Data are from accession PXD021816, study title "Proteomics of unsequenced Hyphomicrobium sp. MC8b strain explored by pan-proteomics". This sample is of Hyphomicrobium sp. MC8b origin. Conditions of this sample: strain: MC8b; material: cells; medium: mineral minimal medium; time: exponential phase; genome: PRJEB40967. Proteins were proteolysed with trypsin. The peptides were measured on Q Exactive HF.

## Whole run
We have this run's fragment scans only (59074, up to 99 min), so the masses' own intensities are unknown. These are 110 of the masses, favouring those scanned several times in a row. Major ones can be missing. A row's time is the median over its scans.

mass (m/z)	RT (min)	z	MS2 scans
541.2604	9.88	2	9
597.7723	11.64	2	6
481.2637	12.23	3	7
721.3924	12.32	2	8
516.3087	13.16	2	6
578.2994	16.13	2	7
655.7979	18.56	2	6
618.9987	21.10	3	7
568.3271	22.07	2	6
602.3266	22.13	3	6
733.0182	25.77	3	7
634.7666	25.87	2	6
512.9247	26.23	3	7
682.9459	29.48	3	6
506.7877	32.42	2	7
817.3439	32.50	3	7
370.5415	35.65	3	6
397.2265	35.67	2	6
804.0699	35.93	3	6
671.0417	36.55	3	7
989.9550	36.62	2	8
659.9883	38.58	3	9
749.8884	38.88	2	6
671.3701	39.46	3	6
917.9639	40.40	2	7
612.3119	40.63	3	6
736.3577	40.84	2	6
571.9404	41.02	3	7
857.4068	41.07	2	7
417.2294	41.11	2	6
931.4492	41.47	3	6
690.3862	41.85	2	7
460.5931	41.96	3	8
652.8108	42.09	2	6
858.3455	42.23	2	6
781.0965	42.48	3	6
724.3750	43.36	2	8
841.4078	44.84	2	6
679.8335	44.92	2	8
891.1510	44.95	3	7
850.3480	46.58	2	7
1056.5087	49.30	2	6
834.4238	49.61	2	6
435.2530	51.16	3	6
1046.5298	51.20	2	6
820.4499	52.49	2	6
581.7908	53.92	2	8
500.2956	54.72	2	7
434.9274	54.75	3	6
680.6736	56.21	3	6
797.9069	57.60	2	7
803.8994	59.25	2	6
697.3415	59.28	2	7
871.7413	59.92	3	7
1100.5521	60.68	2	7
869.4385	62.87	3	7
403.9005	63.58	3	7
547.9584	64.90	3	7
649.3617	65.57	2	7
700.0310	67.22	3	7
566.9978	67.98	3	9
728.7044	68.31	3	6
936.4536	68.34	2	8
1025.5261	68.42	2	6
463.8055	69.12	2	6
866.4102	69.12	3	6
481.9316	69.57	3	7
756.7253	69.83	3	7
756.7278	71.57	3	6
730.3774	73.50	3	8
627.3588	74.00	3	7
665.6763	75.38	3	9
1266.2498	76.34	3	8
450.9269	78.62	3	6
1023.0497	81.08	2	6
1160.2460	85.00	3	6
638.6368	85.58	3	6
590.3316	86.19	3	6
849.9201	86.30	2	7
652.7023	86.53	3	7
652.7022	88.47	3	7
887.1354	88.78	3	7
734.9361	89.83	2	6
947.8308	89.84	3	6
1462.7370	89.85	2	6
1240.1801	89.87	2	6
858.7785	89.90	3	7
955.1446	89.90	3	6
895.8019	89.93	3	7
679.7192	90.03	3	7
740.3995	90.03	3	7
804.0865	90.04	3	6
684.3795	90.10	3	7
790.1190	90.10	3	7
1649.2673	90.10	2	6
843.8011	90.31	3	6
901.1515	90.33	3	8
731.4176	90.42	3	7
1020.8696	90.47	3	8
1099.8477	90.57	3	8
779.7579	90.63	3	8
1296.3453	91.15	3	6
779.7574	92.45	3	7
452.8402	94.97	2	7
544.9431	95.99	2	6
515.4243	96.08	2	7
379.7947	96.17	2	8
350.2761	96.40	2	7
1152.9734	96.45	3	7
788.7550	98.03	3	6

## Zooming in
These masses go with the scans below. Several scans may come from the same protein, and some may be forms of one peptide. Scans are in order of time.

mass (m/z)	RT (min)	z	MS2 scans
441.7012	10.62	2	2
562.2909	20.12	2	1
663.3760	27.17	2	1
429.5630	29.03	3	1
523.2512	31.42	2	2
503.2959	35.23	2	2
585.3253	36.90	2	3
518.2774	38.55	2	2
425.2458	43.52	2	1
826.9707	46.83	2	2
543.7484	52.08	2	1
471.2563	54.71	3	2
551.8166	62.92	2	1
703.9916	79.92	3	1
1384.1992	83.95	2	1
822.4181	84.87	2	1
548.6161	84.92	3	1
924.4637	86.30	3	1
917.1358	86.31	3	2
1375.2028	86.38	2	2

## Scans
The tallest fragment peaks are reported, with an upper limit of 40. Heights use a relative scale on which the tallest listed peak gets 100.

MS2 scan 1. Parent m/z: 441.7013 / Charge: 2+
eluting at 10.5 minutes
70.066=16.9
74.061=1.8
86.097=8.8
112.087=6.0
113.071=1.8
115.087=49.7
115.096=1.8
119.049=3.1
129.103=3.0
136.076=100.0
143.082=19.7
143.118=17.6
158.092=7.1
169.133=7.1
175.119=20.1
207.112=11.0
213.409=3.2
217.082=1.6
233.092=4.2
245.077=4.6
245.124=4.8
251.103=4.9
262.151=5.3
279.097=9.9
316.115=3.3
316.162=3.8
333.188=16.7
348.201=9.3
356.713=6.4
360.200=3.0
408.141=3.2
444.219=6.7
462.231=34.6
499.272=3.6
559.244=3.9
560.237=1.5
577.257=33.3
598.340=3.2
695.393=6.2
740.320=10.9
Leading candidate: AAYDEASR
Estimated confidence: near certain
Peaks accounted for:
  175.119 y(1)
  262.151 y(2)
  333.188 y(3)
  462.231 y(4)
  577.257 y(5)
  740.320 y(6)
  143.082 b(2)
  158.092 y(1)-NH3
  245.124 y(2)-NH3
  316.162 y(3)-NH3
  444.219 y(4)-H2O
  559.244 y(5)-H2O
  115.087 a(2)
  217.082 DE-CO internal
  245.077 DE internal
  251.103 YD-CO internal
  279.097 YD internal
  316.115 DEA internal
  408.141 YDE internal
  112.087 imm R-NH3
  136.076 imm Y

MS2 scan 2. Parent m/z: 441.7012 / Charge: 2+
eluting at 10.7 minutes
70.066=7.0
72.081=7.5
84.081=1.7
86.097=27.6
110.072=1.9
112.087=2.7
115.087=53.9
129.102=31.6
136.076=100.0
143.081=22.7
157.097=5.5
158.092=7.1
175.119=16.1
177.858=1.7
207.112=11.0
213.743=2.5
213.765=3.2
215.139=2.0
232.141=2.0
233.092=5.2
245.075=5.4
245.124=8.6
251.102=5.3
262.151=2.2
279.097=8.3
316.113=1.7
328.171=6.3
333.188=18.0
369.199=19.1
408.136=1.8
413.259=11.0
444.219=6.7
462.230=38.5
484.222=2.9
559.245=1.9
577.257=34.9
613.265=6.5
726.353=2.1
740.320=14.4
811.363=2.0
Same precursor as scan 1 and at about the same time. The peaks in common include that scan's b(2), y(1), y(2), y(3), y(4), y(5) and y(6).
Leading candidate: AAYDEASR
Estimated confidence: near certain
Peaks accounted for:
  175.119 y(1)
  262.151 y(2)
  333.188 y(3)
  462.230 y(4)
  577.257 y(5)
  740.320 y(6)
  811.363 y(7)
  143.081 b(2)
  158.092 y(1)-NH3
  245.124 y(2)-NH3
  444.219 y(4)-H2O
  559.245 y(5)-H2O
  115.087 a(2)
  245.075 DE internal
  251.102 YD-CO internal
  279.097 YD internal
  316.113 DEA internal
  112.087 imm R-NH3
  136.076 imm Y

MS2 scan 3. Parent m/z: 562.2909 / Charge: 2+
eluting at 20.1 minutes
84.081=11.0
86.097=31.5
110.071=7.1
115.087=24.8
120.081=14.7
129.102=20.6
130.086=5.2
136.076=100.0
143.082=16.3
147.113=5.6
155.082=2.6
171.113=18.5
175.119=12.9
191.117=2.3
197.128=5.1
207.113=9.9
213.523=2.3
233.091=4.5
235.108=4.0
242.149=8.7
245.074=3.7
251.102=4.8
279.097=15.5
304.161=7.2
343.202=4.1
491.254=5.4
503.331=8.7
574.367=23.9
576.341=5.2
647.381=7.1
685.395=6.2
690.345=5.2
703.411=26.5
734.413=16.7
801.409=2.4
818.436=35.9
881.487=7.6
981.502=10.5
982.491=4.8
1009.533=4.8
Compared with scan 1, the neutral mass is about 241.18 Da heavier. The peaks in common include scan 1's b(2). Shifted by that mass: that scan's y(2) to 503.331 (y(4) here), y(3) to 574.367 (y(5) here), y(4) to 703.411 (y(6) here), y(5) to 818.436 (y(7) here), y(6) to 981.502 (y(8) here).
Leading candidate: AAYDEASRLK
Estimated confidence: near certain
Peaks accounted for:
  147.113 y(1)
  503.331 y(4)
  574.367 y(5)
  703.411 y(6)
  818.436 y(7)
  981.502 y(8)
  491.254 y(8)++
  143.082 b(2)
  129.102 y(1)-H2O
  130.086 y(1)-NH3
  685.395 y(6)-H2O
  343.202 y(6)-H2O++
  801.409 y(7)-NH3
  115.087 a(2)
  207.113 AY-CO internal
  235.108 AY internal
  245.074 DE internal
  251.102 YD-CO internal
  279.097 YD internal
  84.081 imm K-NH3
  86.097 imm L/I
  136.076 imm Y

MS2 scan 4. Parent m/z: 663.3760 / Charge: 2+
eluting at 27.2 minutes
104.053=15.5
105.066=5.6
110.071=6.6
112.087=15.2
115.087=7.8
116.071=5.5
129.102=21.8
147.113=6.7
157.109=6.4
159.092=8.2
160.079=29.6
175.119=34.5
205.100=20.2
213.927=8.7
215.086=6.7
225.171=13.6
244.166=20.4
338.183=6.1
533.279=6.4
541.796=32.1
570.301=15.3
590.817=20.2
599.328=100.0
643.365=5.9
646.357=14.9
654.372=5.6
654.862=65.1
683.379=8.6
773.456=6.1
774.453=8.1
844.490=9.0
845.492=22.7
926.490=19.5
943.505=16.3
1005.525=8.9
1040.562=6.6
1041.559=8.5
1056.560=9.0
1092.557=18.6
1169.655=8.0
Leading candidate: RLGENIWGRPK
Estimated confidence: near certain
Peaks accounted for:
  147.113 y(1)
  244.166 y(2)
  643.365 y(5)
  1056.560 y(9)
  1169.655 y(10)
  570.301 b(5)
  683.379 b(6)
  926.490 b(8)
  541.796 b(9)++
  129.102 y(1)-H2O
  533.279 b(9)-NH3++
  654.372 p-H2O++
  654.862 p-NH3++
  112.087 imm R-NH3
  159.092 imm W

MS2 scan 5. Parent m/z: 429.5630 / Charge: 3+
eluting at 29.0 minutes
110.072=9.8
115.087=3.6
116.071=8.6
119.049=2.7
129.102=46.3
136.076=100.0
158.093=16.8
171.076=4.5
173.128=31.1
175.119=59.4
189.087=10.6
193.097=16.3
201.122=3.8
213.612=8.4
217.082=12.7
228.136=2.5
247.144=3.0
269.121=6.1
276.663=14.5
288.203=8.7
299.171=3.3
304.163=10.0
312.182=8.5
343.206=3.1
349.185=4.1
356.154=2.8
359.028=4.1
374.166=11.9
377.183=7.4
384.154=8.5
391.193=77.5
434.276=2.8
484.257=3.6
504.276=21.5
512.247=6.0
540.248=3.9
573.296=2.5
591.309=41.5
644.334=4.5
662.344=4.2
Leading candidate: LKGYYASISER
Estimated confidence: near certain
Peaks accounted for:
  175.119 y(1)
  304.163 y(2)
  391.193 y(3)
  504.276 y(4)
  591.309 y(5)
  662.344 y(6)
  158.093 y(1)-NH3
  374.166 y(3)-NH3
  573.296 y(5)-H2O
  644.334 y(6)-H2O
  173.128 SI-CO internal
  189.087 SE-CO internal
  201.122 SI internal
  217.082 SE internal
  349.185 KGY internal
  384.154 GYY internal
  512.247 KGYY internal
  136.076 imm Y

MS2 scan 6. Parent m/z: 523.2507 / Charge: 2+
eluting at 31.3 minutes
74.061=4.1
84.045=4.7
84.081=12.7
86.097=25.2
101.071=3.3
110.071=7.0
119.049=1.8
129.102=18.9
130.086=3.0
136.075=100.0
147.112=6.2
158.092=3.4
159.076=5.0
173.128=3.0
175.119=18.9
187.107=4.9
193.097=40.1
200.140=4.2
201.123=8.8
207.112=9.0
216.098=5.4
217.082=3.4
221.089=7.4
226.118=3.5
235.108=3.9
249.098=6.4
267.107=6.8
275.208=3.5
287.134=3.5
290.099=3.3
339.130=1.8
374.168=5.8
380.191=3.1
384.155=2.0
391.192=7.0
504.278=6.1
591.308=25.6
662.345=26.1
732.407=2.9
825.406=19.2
Relative to scan 5, this peptide measures about 241.18 Da lighter. Recurring here: that scan's y(1), y(3), y(4), y(5) and y(6).
Leading candidate: GYYASISER
Estimated confidence: near certain
Peaks accounted for:
  175.119 y(1)
  391.192 y(3)
  504.278 y(4)
  591.308 y(5)
  662.345 y(6)
  825.406 y(7)
  221.089 b(2)
  384.155 b(3)
  158.092 y(1)-NH3
  287.134 y(2)-NH3
  374.168 y(3)-NH3
  193.097 a(2)
  159.076 AS internal
  173.128 SI-CO internal
  201.123 SI internal
  207.112 YA-CO internal
  217.082 SE internal
  235.108 YA internal
  84.045 imm E-H2O
  86.097 imm L/I
  136.075 imm Y

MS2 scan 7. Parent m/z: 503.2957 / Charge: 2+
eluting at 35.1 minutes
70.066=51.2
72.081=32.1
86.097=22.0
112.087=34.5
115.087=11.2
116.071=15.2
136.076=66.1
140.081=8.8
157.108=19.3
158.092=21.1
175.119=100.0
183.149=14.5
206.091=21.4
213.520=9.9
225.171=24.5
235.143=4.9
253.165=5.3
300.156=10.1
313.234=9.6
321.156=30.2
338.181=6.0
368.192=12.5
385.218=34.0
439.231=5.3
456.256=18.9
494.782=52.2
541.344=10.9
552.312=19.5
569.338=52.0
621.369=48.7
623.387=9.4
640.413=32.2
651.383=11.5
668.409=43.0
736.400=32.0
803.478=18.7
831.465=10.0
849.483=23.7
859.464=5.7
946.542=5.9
Leading candidate: RLDALVYR
Estimated confidence: near certain
Peaks accounted for:
  175.119 y(1)
  338.181 y(2)
  621.369 y(5)
  736.400 y(6)
  849.483 y(7)
  385.218 b(3)
  456.256 b(4)
  569.338 b(5)
  668.409 b(6)
  831.465 b(7)
  157.108 y(1)-H2O
  158.092 y(1)-NH3
  321.156 y(2)-NH3
  253.165 b(2)-NH3
  368.192 b(3)-NH3
  439.231 b(4)-NH3
  552.312 b(5)-NH3
  651.383 b(6)-NH3
  541.344 a(5)
  640.413 a(6)
  803.478 a(7)
  494.782 p-NH3++
  300.156 LDA internal
  72.081 imm V
  86.097 imm L/I
  112.087 imm R-NH3
  136.076 imm Y

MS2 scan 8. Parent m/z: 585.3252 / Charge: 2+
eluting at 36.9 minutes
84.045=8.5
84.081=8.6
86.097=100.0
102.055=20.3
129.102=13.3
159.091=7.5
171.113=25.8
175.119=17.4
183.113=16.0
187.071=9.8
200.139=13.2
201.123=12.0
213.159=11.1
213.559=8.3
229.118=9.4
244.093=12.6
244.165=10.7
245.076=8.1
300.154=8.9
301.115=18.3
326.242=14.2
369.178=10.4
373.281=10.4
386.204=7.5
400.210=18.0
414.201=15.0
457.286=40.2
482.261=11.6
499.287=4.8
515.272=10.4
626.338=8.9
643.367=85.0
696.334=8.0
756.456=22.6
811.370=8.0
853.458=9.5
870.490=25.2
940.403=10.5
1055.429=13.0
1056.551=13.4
Compared with scan 4, the neutral mass is about 156.10 Da lighter. Shared peaks include that scan's y(2), y(5) and y(9). Shifted by that mass: scan 4's b(5) to 414.201 (b(4) here).
Leading candidate: LGENIWGRPK
Estimated confidence: near certain
Peaks accounted for:
  244.165 y(2)
  457.286 y(4)
  643.367 y(5)
  756.456 y(6)
  870.490 y(7)
  1056.551 y(9)
  171.113 b(2)
  300.154 b(3)
  414.201 b(4)
  129.102 y(1)-H2O
  626.338 y(5)-NH3
  853.458 y(7)-NH3
  696.334 b(6)-NH3
  386.204 a(4)
  187.071 GE internal
  244.093 EN internal
  301.115 GEN internal
  400.210 WGR internal
  84.045 imm E-H2O
  84.081 imm K-NH3
  86.097 imm L/I
  102.055 imm E
  159.091 imm W

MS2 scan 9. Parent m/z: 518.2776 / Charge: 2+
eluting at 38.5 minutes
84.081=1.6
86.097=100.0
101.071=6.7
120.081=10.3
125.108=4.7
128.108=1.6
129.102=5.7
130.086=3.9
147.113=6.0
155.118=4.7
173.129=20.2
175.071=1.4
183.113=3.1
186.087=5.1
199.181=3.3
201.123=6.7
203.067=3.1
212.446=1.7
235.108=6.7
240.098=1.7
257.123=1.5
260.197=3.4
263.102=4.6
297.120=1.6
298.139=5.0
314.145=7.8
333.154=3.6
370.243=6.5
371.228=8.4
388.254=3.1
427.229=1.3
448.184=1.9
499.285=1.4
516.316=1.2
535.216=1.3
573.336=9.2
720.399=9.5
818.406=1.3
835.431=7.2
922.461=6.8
Leading candidate: LSDFGQQLK
Estimated confidence: near certain
Peaks accounted for:
  147.113 y(1)
  260.197 y(2)
  388.254 y(3)
  516.316 y(4)
  573.336 y(5)
  720.399 y(6)
  835.431 y(7)
  922.461 y(8)
  201.123 b(2)
  129.102 y(1)-H2O
  130.086 y(1)-NH3
  370.243 y(3)-H2O
  371.228 y(3)-NH3
  499.285 y(4)-NH3
  818.406 y(7)-NH3
  183.113 b(2)-H2O
  298.139 b(3)-H2O
  173.129 a(2)
  175.071 SD-CO internal
  186.087 GQ internal
  203.067 SD internal
  235.108 DF-CO internal
  257.123 QQ internal
  263.102 DF internal
  314.145 GQQ internal
  333.154 FGQ internal
  427.229 GQQL internal
  448.184 DFGQ internal
  84.081 imm K-NH3
  86.097 imm L/I
  101.071 imm Q
  120.081 imm F

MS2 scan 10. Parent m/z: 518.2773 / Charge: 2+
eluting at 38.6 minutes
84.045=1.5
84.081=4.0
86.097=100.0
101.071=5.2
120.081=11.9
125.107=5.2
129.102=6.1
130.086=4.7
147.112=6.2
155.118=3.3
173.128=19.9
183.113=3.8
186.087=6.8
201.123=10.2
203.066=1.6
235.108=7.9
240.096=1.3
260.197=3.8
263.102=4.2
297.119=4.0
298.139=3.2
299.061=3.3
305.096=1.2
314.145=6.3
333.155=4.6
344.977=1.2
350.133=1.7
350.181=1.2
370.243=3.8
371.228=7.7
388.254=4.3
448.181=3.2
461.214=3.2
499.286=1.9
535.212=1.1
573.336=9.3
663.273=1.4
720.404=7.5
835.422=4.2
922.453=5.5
Same precursor as scan 9 and at about the same time. Recurring here: scan 9's b(2), y(1), y(2), y(3), y(5), y(6), y(7) and y(8).
Leading candidate: LSDFGQQLK
Estimated confidence: near certain
Peaks accounted for:
  147.112 y(1)
  260.197 y(2)
  388.254 y(3)
  573.336 y(5)
  720.404 y(6)
  835.422 y(7)
  922.453 y(8)
  201.123 b(2)
  129.102 y(1)-H2O
  130.086 y(1)-NH3
  370.243 y(3)-H2O
  371.228 y(3)-NH3
  499.286 y(4)-NH3
  183.113 b(2)-H2O
  298.139 b(3)-H2O
  173.128 a(2)
  186.087 GQ internal
  203.066 SD internal
  235.108 DF-CO internal
  263.102 DF internal
  314.145 GQQ internal
  333.155 FGQ internal
  350.133 SDF internal
  448.181 DFGQ internal
  461.214 FGQQ internal
  84.045 imm Q-NH3
  84.081 imm K-NH3
  86.097 imm L/I
  101.071 imm Q
  120.081 imm F

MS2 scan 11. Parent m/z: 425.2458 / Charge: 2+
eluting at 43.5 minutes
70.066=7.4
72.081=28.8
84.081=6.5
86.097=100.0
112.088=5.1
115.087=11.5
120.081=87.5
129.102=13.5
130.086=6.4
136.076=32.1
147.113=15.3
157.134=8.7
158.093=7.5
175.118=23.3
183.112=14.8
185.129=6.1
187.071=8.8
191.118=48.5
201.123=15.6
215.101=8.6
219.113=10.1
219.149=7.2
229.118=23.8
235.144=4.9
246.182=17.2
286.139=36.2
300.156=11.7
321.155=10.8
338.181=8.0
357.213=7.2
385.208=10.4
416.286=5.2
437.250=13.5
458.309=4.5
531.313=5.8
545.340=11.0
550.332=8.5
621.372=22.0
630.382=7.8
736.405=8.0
Relative to scan 7, the neutral mass is about 156.10 Da lighter. Shared peaks include scan 7's y(1), y(2), y(5) and y(6). Shifted by that mass: scan 7's b(3) to 229.118 (b(2) here), b(4) to 300.156 (b(3) here).
Leading candidate: LDALVYR
Estimated confidence: near certain
Peaks accounted for:
  175.118 y(1)
  338.181 y(2)
  437.250 y(3)
  550.332 y(4)
  621.372 y(5)
  736.405 y(6)
  229.118 b(2)
  300.156 b(3)
  158.093 y(1)-NH3
  321.155 y(2)-NH3
  201.123 a(2)
  157.134 AL-CO internal
  185.129 AL internal
  187.071 DA internal
  72.081 imm V
  86.097 imm L/I
  112.088 imm R-NH3
  136.076 imm Y

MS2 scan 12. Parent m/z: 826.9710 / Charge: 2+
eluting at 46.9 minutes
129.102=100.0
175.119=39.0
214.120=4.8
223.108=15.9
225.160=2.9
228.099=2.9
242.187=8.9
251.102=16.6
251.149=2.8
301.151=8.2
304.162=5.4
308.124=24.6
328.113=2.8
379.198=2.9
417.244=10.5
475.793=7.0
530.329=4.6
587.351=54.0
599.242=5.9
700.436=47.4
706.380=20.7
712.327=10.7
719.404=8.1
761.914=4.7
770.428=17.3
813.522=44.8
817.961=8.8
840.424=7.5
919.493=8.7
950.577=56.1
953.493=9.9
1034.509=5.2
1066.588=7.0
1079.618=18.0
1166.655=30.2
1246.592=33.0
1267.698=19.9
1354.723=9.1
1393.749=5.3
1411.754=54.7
Leading candidate: LKGSTSEHLIGLLER
Estimated confidence: near certain
Peaks accounted for:
  175.119 y(1)
  304.162 y(2)
  417.244 y(3)
  530.329 y(4)
  587.351 y(5)
  700.436 y(6)
  813.522 y(7)
  950.577 y(8)
  475.793 y(8)++
  1079.618 y(9)
  1166.655 y(10)
  1267.698 y(11)
  1354.723 y(12)
  1411.754 y(13)
  706.380 y(13)++
  770.428 y(14)++
  242.187 b(2)
  840.424 b(8)
  1066.588 b(10)
  1393.749 y(13)-H2O
  761.914 y(14)-NH3++
  225.160 b(2)-NH3
  817.961 p-H2O++
  251.149 HL internal

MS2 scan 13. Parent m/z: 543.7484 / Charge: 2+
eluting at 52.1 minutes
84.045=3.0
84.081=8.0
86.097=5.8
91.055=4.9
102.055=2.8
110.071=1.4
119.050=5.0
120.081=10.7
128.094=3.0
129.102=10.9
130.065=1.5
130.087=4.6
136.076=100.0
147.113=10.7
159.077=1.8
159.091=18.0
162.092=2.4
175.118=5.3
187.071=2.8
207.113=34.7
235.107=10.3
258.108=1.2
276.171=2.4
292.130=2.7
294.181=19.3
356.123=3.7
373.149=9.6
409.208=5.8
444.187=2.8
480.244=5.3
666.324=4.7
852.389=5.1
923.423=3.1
Leading candidate: YAGEWADFK
Estimated confidence: near certain
Peaks accounted for:
  147.113 y(1)
  294.181 y(2)
  409.208 y(3)
  480.244 y(4)
  666.324 y(5)
  852.389 y(7)
  923.423 y(8)
  235.107 b(2)
  292.130 b(3)
  129.102 y(1)-H2O
  130.087 y(1)-NH3
  276.171 y(2)-H2O
  207.113 a(2)
  159.077 GE-CO internal
  187.071 GE internal
  258.108 AGE internal
  373.149 GEW internal
  444.187 AGEW internal
  84.045 imm E-H2O
  84.081 imm K-NH3
  102.055 imm E
  120.081 imm F
  136.076 imm Y
  159.091 imm W

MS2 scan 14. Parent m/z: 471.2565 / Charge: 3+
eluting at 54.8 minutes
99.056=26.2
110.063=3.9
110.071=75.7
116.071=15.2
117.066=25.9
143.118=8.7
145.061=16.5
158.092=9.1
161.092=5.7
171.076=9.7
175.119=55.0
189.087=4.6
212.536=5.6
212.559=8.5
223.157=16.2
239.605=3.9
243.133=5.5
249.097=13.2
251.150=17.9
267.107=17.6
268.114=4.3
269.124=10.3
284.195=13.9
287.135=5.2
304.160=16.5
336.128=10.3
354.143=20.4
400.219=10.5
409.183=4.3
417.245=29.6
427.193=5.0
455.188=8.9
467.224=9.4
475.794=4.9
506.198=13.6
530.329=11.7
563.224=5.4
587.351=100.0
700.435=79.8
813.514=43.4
Against scan 12, the neutral mass is about 241.18 Da lighter. The peaks in common include scan 12's y(1), y(2), y(3), y(4), y(5), y(6), y(7) and y(8)++.
Leading candidate: GSTSEHLIGLLER
Estimated confidence: near certain
Peaks accounted for:
  175.119 y(1)
  304.160 y(2)
  417.245 y(3)
  530.329 y(4)
  587.351 y(5)
  700.435 y(6)
  813.514 y(7)
  475.794 y(8)++
  145.061 b(2)
  158.092 y(1)-NH3
  287.135 y(2)-NH3
  400.219 y(3)-NH3
  117.066 a(2)
  161.092 ST-CO internal
  171.076 ST-H2O internal
  189.087 ST internal
  223.157 HL-CO internal
  243.133 LE internal
  249.097 EH-H2O internal
  251.150 HL internal
  267.107 EH internal
  284.195 LIG internal
  336.128 SEH-H2O internal
  354.143 SEH internal
  455.188 TSEH internal
  467.224 SEHL internal
  110.071 imm H

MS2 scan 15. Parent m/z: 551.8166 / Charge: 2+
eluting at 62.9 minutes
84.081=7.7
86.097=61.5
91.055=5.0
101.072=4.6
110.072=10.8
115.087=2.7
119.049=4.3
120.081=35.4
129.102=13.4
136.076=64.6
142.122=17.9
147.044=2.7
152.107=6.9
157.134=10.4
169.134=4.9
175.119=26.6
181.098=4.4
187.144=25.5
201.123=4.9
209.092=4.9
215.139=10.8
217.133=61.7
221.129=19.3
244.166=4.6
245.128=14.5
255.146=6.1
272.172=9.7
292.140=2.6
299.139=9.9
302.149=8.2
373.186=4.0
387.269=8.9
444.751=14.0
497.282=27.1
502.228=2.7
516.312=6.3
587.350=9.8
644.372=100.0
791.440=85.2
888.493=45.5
Leading candidate: LTPFGAELVR
Estimated confidence: near certain
Peaks accounted for:
  175.119 y(1)
  387.269 y(3)
  516.312 y(4)
  587.350 y(5)
  644.372 y(6)
  791.440 y(7)
  888.493 y(8)
  444.751 y(8)++
  215.139 b(2)
  187.144 a(2)
  217.133 PF-CO internal
  245.128 PF internal
  302.149 PFG internal
  373.186 PFGA internal
  502.228 PFGAE internal
  86.097 imm L/I
  120.081 imm F

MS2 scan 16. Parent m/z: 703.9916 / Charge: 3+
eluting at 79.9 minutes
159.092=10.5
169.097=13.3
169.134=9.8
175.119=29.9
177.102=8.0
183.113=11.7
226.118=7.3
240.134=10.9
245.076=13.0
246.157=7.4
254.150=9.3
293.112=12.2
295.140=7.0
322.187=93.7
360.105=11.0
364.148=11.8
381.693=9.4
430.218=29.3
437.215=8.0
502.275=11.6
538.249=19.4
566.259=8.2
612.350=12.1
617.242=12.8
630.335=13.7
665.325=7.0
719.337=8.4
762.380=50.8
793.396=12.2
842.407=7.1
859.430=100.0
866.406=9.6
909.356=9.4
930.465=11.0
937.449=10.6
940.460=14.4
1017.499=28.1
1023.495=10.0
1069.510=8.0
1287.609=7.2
Leading candidate: unknown

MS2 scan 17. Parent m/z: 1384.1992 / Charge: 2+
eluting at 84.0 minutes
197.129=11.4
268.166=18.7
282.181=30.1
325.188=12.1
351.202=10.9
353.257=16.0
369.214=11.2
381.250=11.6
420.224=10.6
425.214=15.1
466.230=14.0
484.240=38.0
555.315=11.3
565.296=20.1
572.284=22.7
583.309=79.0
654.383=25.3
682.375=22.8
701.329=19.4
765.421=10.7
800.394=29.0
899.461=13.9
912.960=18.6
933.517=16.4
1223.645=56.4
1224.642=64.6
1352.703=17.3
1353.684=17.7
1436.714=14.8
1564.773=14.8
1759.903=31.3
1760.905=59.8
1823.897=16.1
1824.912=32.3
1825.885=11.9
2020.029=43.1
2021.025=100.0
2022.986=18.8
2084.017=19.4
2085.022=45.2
Leading candidate: VPALSDVPYPVQM[Oxidation]EPNLVVEFYSR picked at isotope +2
Estimated confidence: very likely
Peaks accounted for:
  425.214 y(3)
  572.284 y(4)
  701.329 y(5)
  800.394 y(6)
  899.461 y(7)
  1223.645 y(10)
  1823.897 y(15)
  2084.017 y(17)
  197.129 b(2)
  268.166 b(3)
  381.250 b(4)
  583.309 b(6)
  682.375 b(7)
  1759.903 y(15)-CH4SO
  2020.029 y(17)-CH4SO
  565.296 b(6)-H2O
  353.257 a(4)
  555.315 a(6)
  654.383 a(7)
  282.181 PAL internal
  325.188 PVQ internal
  369.214 PALS internal
  484.240 PALSD internal
  1224.642 y(10) isotope
  1760.905 y(15)-CH4SO isotope
  1824.912 y(15) isotope
  2021.025 y(17)-CH4SO isotope
  2085.022 y(17) isotope

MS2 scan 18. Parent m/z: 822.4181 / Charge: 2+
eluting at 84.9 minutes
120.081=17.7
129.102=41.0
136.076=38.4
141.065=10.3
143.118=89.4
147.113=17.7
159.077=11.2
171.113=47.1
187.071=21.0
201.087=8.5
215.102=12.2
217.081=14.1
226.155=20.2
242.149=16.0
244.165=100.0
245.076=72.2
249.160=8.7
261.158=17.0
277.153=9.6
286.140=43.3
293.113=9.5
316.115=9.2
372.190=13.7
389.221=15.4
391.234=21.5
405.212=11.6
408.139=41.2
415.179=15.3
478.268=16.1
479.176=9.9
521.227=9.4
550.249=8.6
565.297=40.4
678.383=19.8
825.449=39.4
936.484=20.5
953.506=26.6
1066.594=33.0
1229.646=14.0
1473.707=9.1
Leading candidate: AVDEYLQFLSAYPK
Estimated confidence: near certain
Peaks accounted for:
  147.113 y(1)
  244.165 y(2)
  478.268 y(4)
  565.297 y(5)
  678.383 y(6)
  825.449 y(7)
  953.506 y(8)
  1066.594 y(9)
  1229.646 y(10)
  1473.707 y(12)
  171.113 b(2)
  286.140 b(3)
  415.179 b(4)
  129.102 y(1)-H2O
  226.155 y(2)-H2O
  389.221 y(3)-H2O
  936.484 y(8)-NH3
  143.118 a(2)
  141.065 SA-H2O internal
  159.077 SA internal
  215.102 VD internal
  217.081 DE-CO internal
  242.149 LQ internal
  245.076 DE internal
  249.160 YL-CO internal
  261.158 FL internal
  277.153 YL internal
  293.113 EY internal
  405.212 YLQ internal
  408.139 DEY internal
  521.227 DEYL internal
  120.081 imm F
  136.076 imm Y

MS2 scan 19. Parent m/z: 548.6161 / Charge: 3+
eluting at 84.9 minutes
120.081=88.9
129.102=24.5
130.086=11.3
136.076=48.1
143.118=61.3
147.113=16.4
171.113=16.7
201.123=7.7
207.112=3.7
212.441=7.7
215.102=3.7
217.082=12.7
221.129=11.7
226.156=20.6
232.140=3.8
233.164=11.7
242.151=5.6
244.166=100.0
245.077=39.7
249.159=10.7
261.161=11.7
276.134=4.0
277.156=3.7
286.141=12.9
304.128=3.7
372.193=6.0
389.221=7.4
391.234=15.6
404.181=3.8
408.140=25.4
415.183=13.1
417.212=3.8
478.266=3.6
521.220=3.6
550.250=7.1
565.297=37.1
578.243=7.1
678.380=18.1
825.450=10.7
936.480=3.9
Same neutral mass as scan 18, at another charge and at about the same time. The peaks in common include scan 18's b(3), b(4), y(1), y(2), y(4), y(5), y(6) and y(7).
Leading candidate: AVDEYLQFLSAYPK
Estimated confidence: near certain
Peaks accounted for:
  147.113 y(1)
  244.166 y(2)
  478.266 y(4)
  565.297 y(5)
  678.380 y(6)
  825.450 y(7)
  171.113 b(2)
  286.141 b(3)
  415.183 b(4)
  578.243 b(5)
  129.102 y(1)-H2O
  130.086 y(1)-NH3
  226.156 y(2)-H2O
  389.221 y(3)-H2O
  936.480 y(8)-NH3
  143.118 a(2)
  550.250 a(5)
  201.123 LS internal
  215.102 VD internal
  217.082 DE-CO internal
  233.164 FL-CO internal
  242.151 LQ internal
  245.077 DE internal
  249.159 YL-CO internal
  261.161 FL internal
  276.134 QF internal
  277.156 YL internal
  408.140 DEY internal
  521.220 DEYL internal
  120.081 imm F
  136.076 imm Y

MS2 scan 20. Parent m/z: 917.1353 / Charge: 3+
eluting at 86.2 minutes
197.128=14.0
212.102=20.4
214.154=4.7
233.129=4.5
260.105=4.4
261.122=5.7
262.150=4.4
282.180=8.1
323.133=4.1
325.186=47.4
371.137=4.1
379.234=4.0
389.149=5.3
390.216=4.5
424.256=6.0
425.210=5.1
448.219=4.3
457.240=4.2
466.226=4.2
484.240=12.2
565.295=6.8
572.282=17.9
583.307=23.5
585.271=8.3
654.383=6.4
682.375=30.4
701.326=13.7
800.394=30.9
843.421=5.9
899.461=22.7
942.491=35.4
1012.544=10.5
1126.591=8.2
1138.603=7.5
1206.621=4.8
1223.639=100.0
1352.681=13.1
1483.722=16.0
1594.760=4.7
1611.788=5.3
Leading candidate: VPALSDVPYPVQMEPNLVVEFYSR
Estimated confidence: near certain
Peaks accounted for:
  262.150 y(2)
  425.210 y(3)
  572.282 y(4)
  701.326 y(5)
  800.394 y(6)
  899.461 y(7)
  1012.544 y(8)
  1126.591 y(9)
  1223.639 y(10)
  1352.681 y(11)
  1483.722 y(12)
  1611.788 y(13)
  197.128 b(2)
  583.307 b(6)
  682.375 b(7)
  942.491 b(9)
  1138.603 b(11)
  1206.621 y(10)-NH3
  1594.760 y(13)-NH3
  565.295 b(6)-H2O
  654.383 a(7)
  212.102 PN internal
  233.129 PY-CO internal
  260.105 QM internal
  261.122 PY internal
  282.180 PAL internal
  325.186 PVQ internal
  371.137 QME-H2O internal
  389.149 QME internal
  424.256 PNLV internal
  457.240 VPYP internal
  484.240 PALSD internal
  585.271 PVQME internal

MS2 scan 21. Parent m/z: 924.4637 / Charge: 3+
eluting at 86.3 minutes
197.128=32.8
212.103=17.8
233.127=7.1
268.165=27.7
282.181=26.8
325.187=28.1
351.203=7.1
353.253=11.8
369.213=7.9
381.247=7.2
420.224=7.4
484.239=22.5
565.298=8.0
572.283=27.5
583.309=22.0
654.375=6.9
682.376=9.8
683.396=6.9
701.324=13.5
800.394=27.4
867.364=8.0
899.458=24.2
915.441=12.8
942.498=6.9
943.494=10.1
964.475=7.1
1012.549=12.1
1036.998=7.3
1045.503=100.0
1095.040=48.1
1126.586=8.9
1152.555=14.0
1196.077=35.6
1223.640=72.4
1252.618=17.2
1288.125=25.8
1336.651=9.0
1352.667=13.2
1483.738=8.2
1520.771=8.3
Leading candidate: no confident match

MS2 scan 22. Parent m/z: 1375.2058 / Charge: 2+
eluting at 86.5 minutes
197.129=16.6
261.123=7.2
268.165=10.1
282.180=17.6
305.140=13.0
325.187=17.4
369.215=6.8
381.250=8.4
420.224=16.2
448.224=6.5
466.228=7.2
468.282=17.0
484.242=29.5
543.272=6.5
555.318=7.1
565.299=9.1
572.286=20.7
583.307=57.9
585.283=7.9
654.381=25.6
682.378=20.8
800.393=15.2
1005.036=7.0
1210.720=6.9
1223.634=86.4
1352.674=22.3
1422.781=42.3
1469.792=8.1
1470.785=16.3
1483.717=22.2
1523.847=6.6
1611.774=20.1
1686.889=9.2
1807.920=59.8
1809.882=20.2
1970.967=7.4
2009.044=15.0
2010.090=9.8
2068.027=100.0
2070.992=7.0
The same neutral mass as scan 20, at another charge and at about the same time. Recurring here: that scan's b(6), b(7), y(4), y(6), y(10), y(11), y(12) and y(13).
Leading candidate: VPALSDVPYPVQMEPNLVVEFYSR
Estimated confidence: near certain
Peaks accounted for:
  572.286 y(4)
  800.393 y(6)
  1223.634 y(10)
  1352.674 y(11)
  1483.717 y(12)
  1611.774 y(13)
  1807.920 y(15)
  1970.967 y(16)
  2068.027 y(17)
  197.129 b(2)
  268.165 b(3)
  381.250 b(4)
  468.282 b(5)
  583.307 b(6)
  682.378 b(7)
  565.299 b(6)-H2O
  555.318 a(6)
  654.381 a(7)
  261.123 PY internal
  282.180 PAL internal
  325.187 PVQ internal
  369.215 PALS internal
  484.242 PALSD internal

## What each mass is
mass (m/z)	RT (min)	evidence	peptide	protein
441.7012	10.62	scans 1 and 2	AAYDEASR	rpsD
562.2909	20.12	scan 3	AAYDEASRLK	rpsD
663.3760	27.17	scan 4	RLGENIWGRPK	rpsD
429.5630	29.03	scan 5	LKGYYASISER	rpsD
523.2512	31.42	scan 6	GYYASISER	rpsD
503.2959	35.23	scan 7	RLDALVYR	rpsD
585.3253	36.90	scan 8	LGENIWGRPK	rpsD
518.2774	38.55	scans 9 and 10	LSDFGQQLK	rpsD
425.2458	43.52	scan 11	LDALVYR	rpsD
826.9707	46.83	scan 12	LKGSTSEHLIGLLER	rpsD
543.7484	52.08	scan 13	YAGEWADFK	-
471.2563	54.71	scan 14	GSTSEHLIGLLER	rpsD
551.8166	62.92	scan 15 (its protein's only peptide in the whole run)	LTPFGAELVR	ModE family transcriptional regulator (N0B9A7) (rests on one peptide)
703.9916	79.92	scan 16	no label	-
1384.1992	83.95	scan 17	VPALSDVPYPVQM[Oxidation]EPNLVVEFYSR picked at isotope +2	rpsD
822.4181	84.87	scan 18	AVDEYLQFLSAYPK	-
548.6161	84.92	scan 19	AVDEYLQFLSAYPK	-
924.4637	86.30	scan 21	no label	-
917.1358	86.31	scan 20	VPALSDVPYPVQMEPNLVVEFYSR	rpsD
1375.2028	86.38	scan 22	VPALSDVPYPVQMEPNLVVEFYSR	rpsD

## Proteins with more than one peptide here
- Scans 1, 2, 3, 4, 5, 6, 7, 8, 9, 10, 11, 12, 14, 17, 20 and 22: 12 peptides of Small ribosomal subunit protein uS4 (rpsD, A0A1I7N388, Hyphomicrobium facile). These scans cover residues 14-24, 45-53, 58-68, 72-102 and 182-205 of its 205 residues.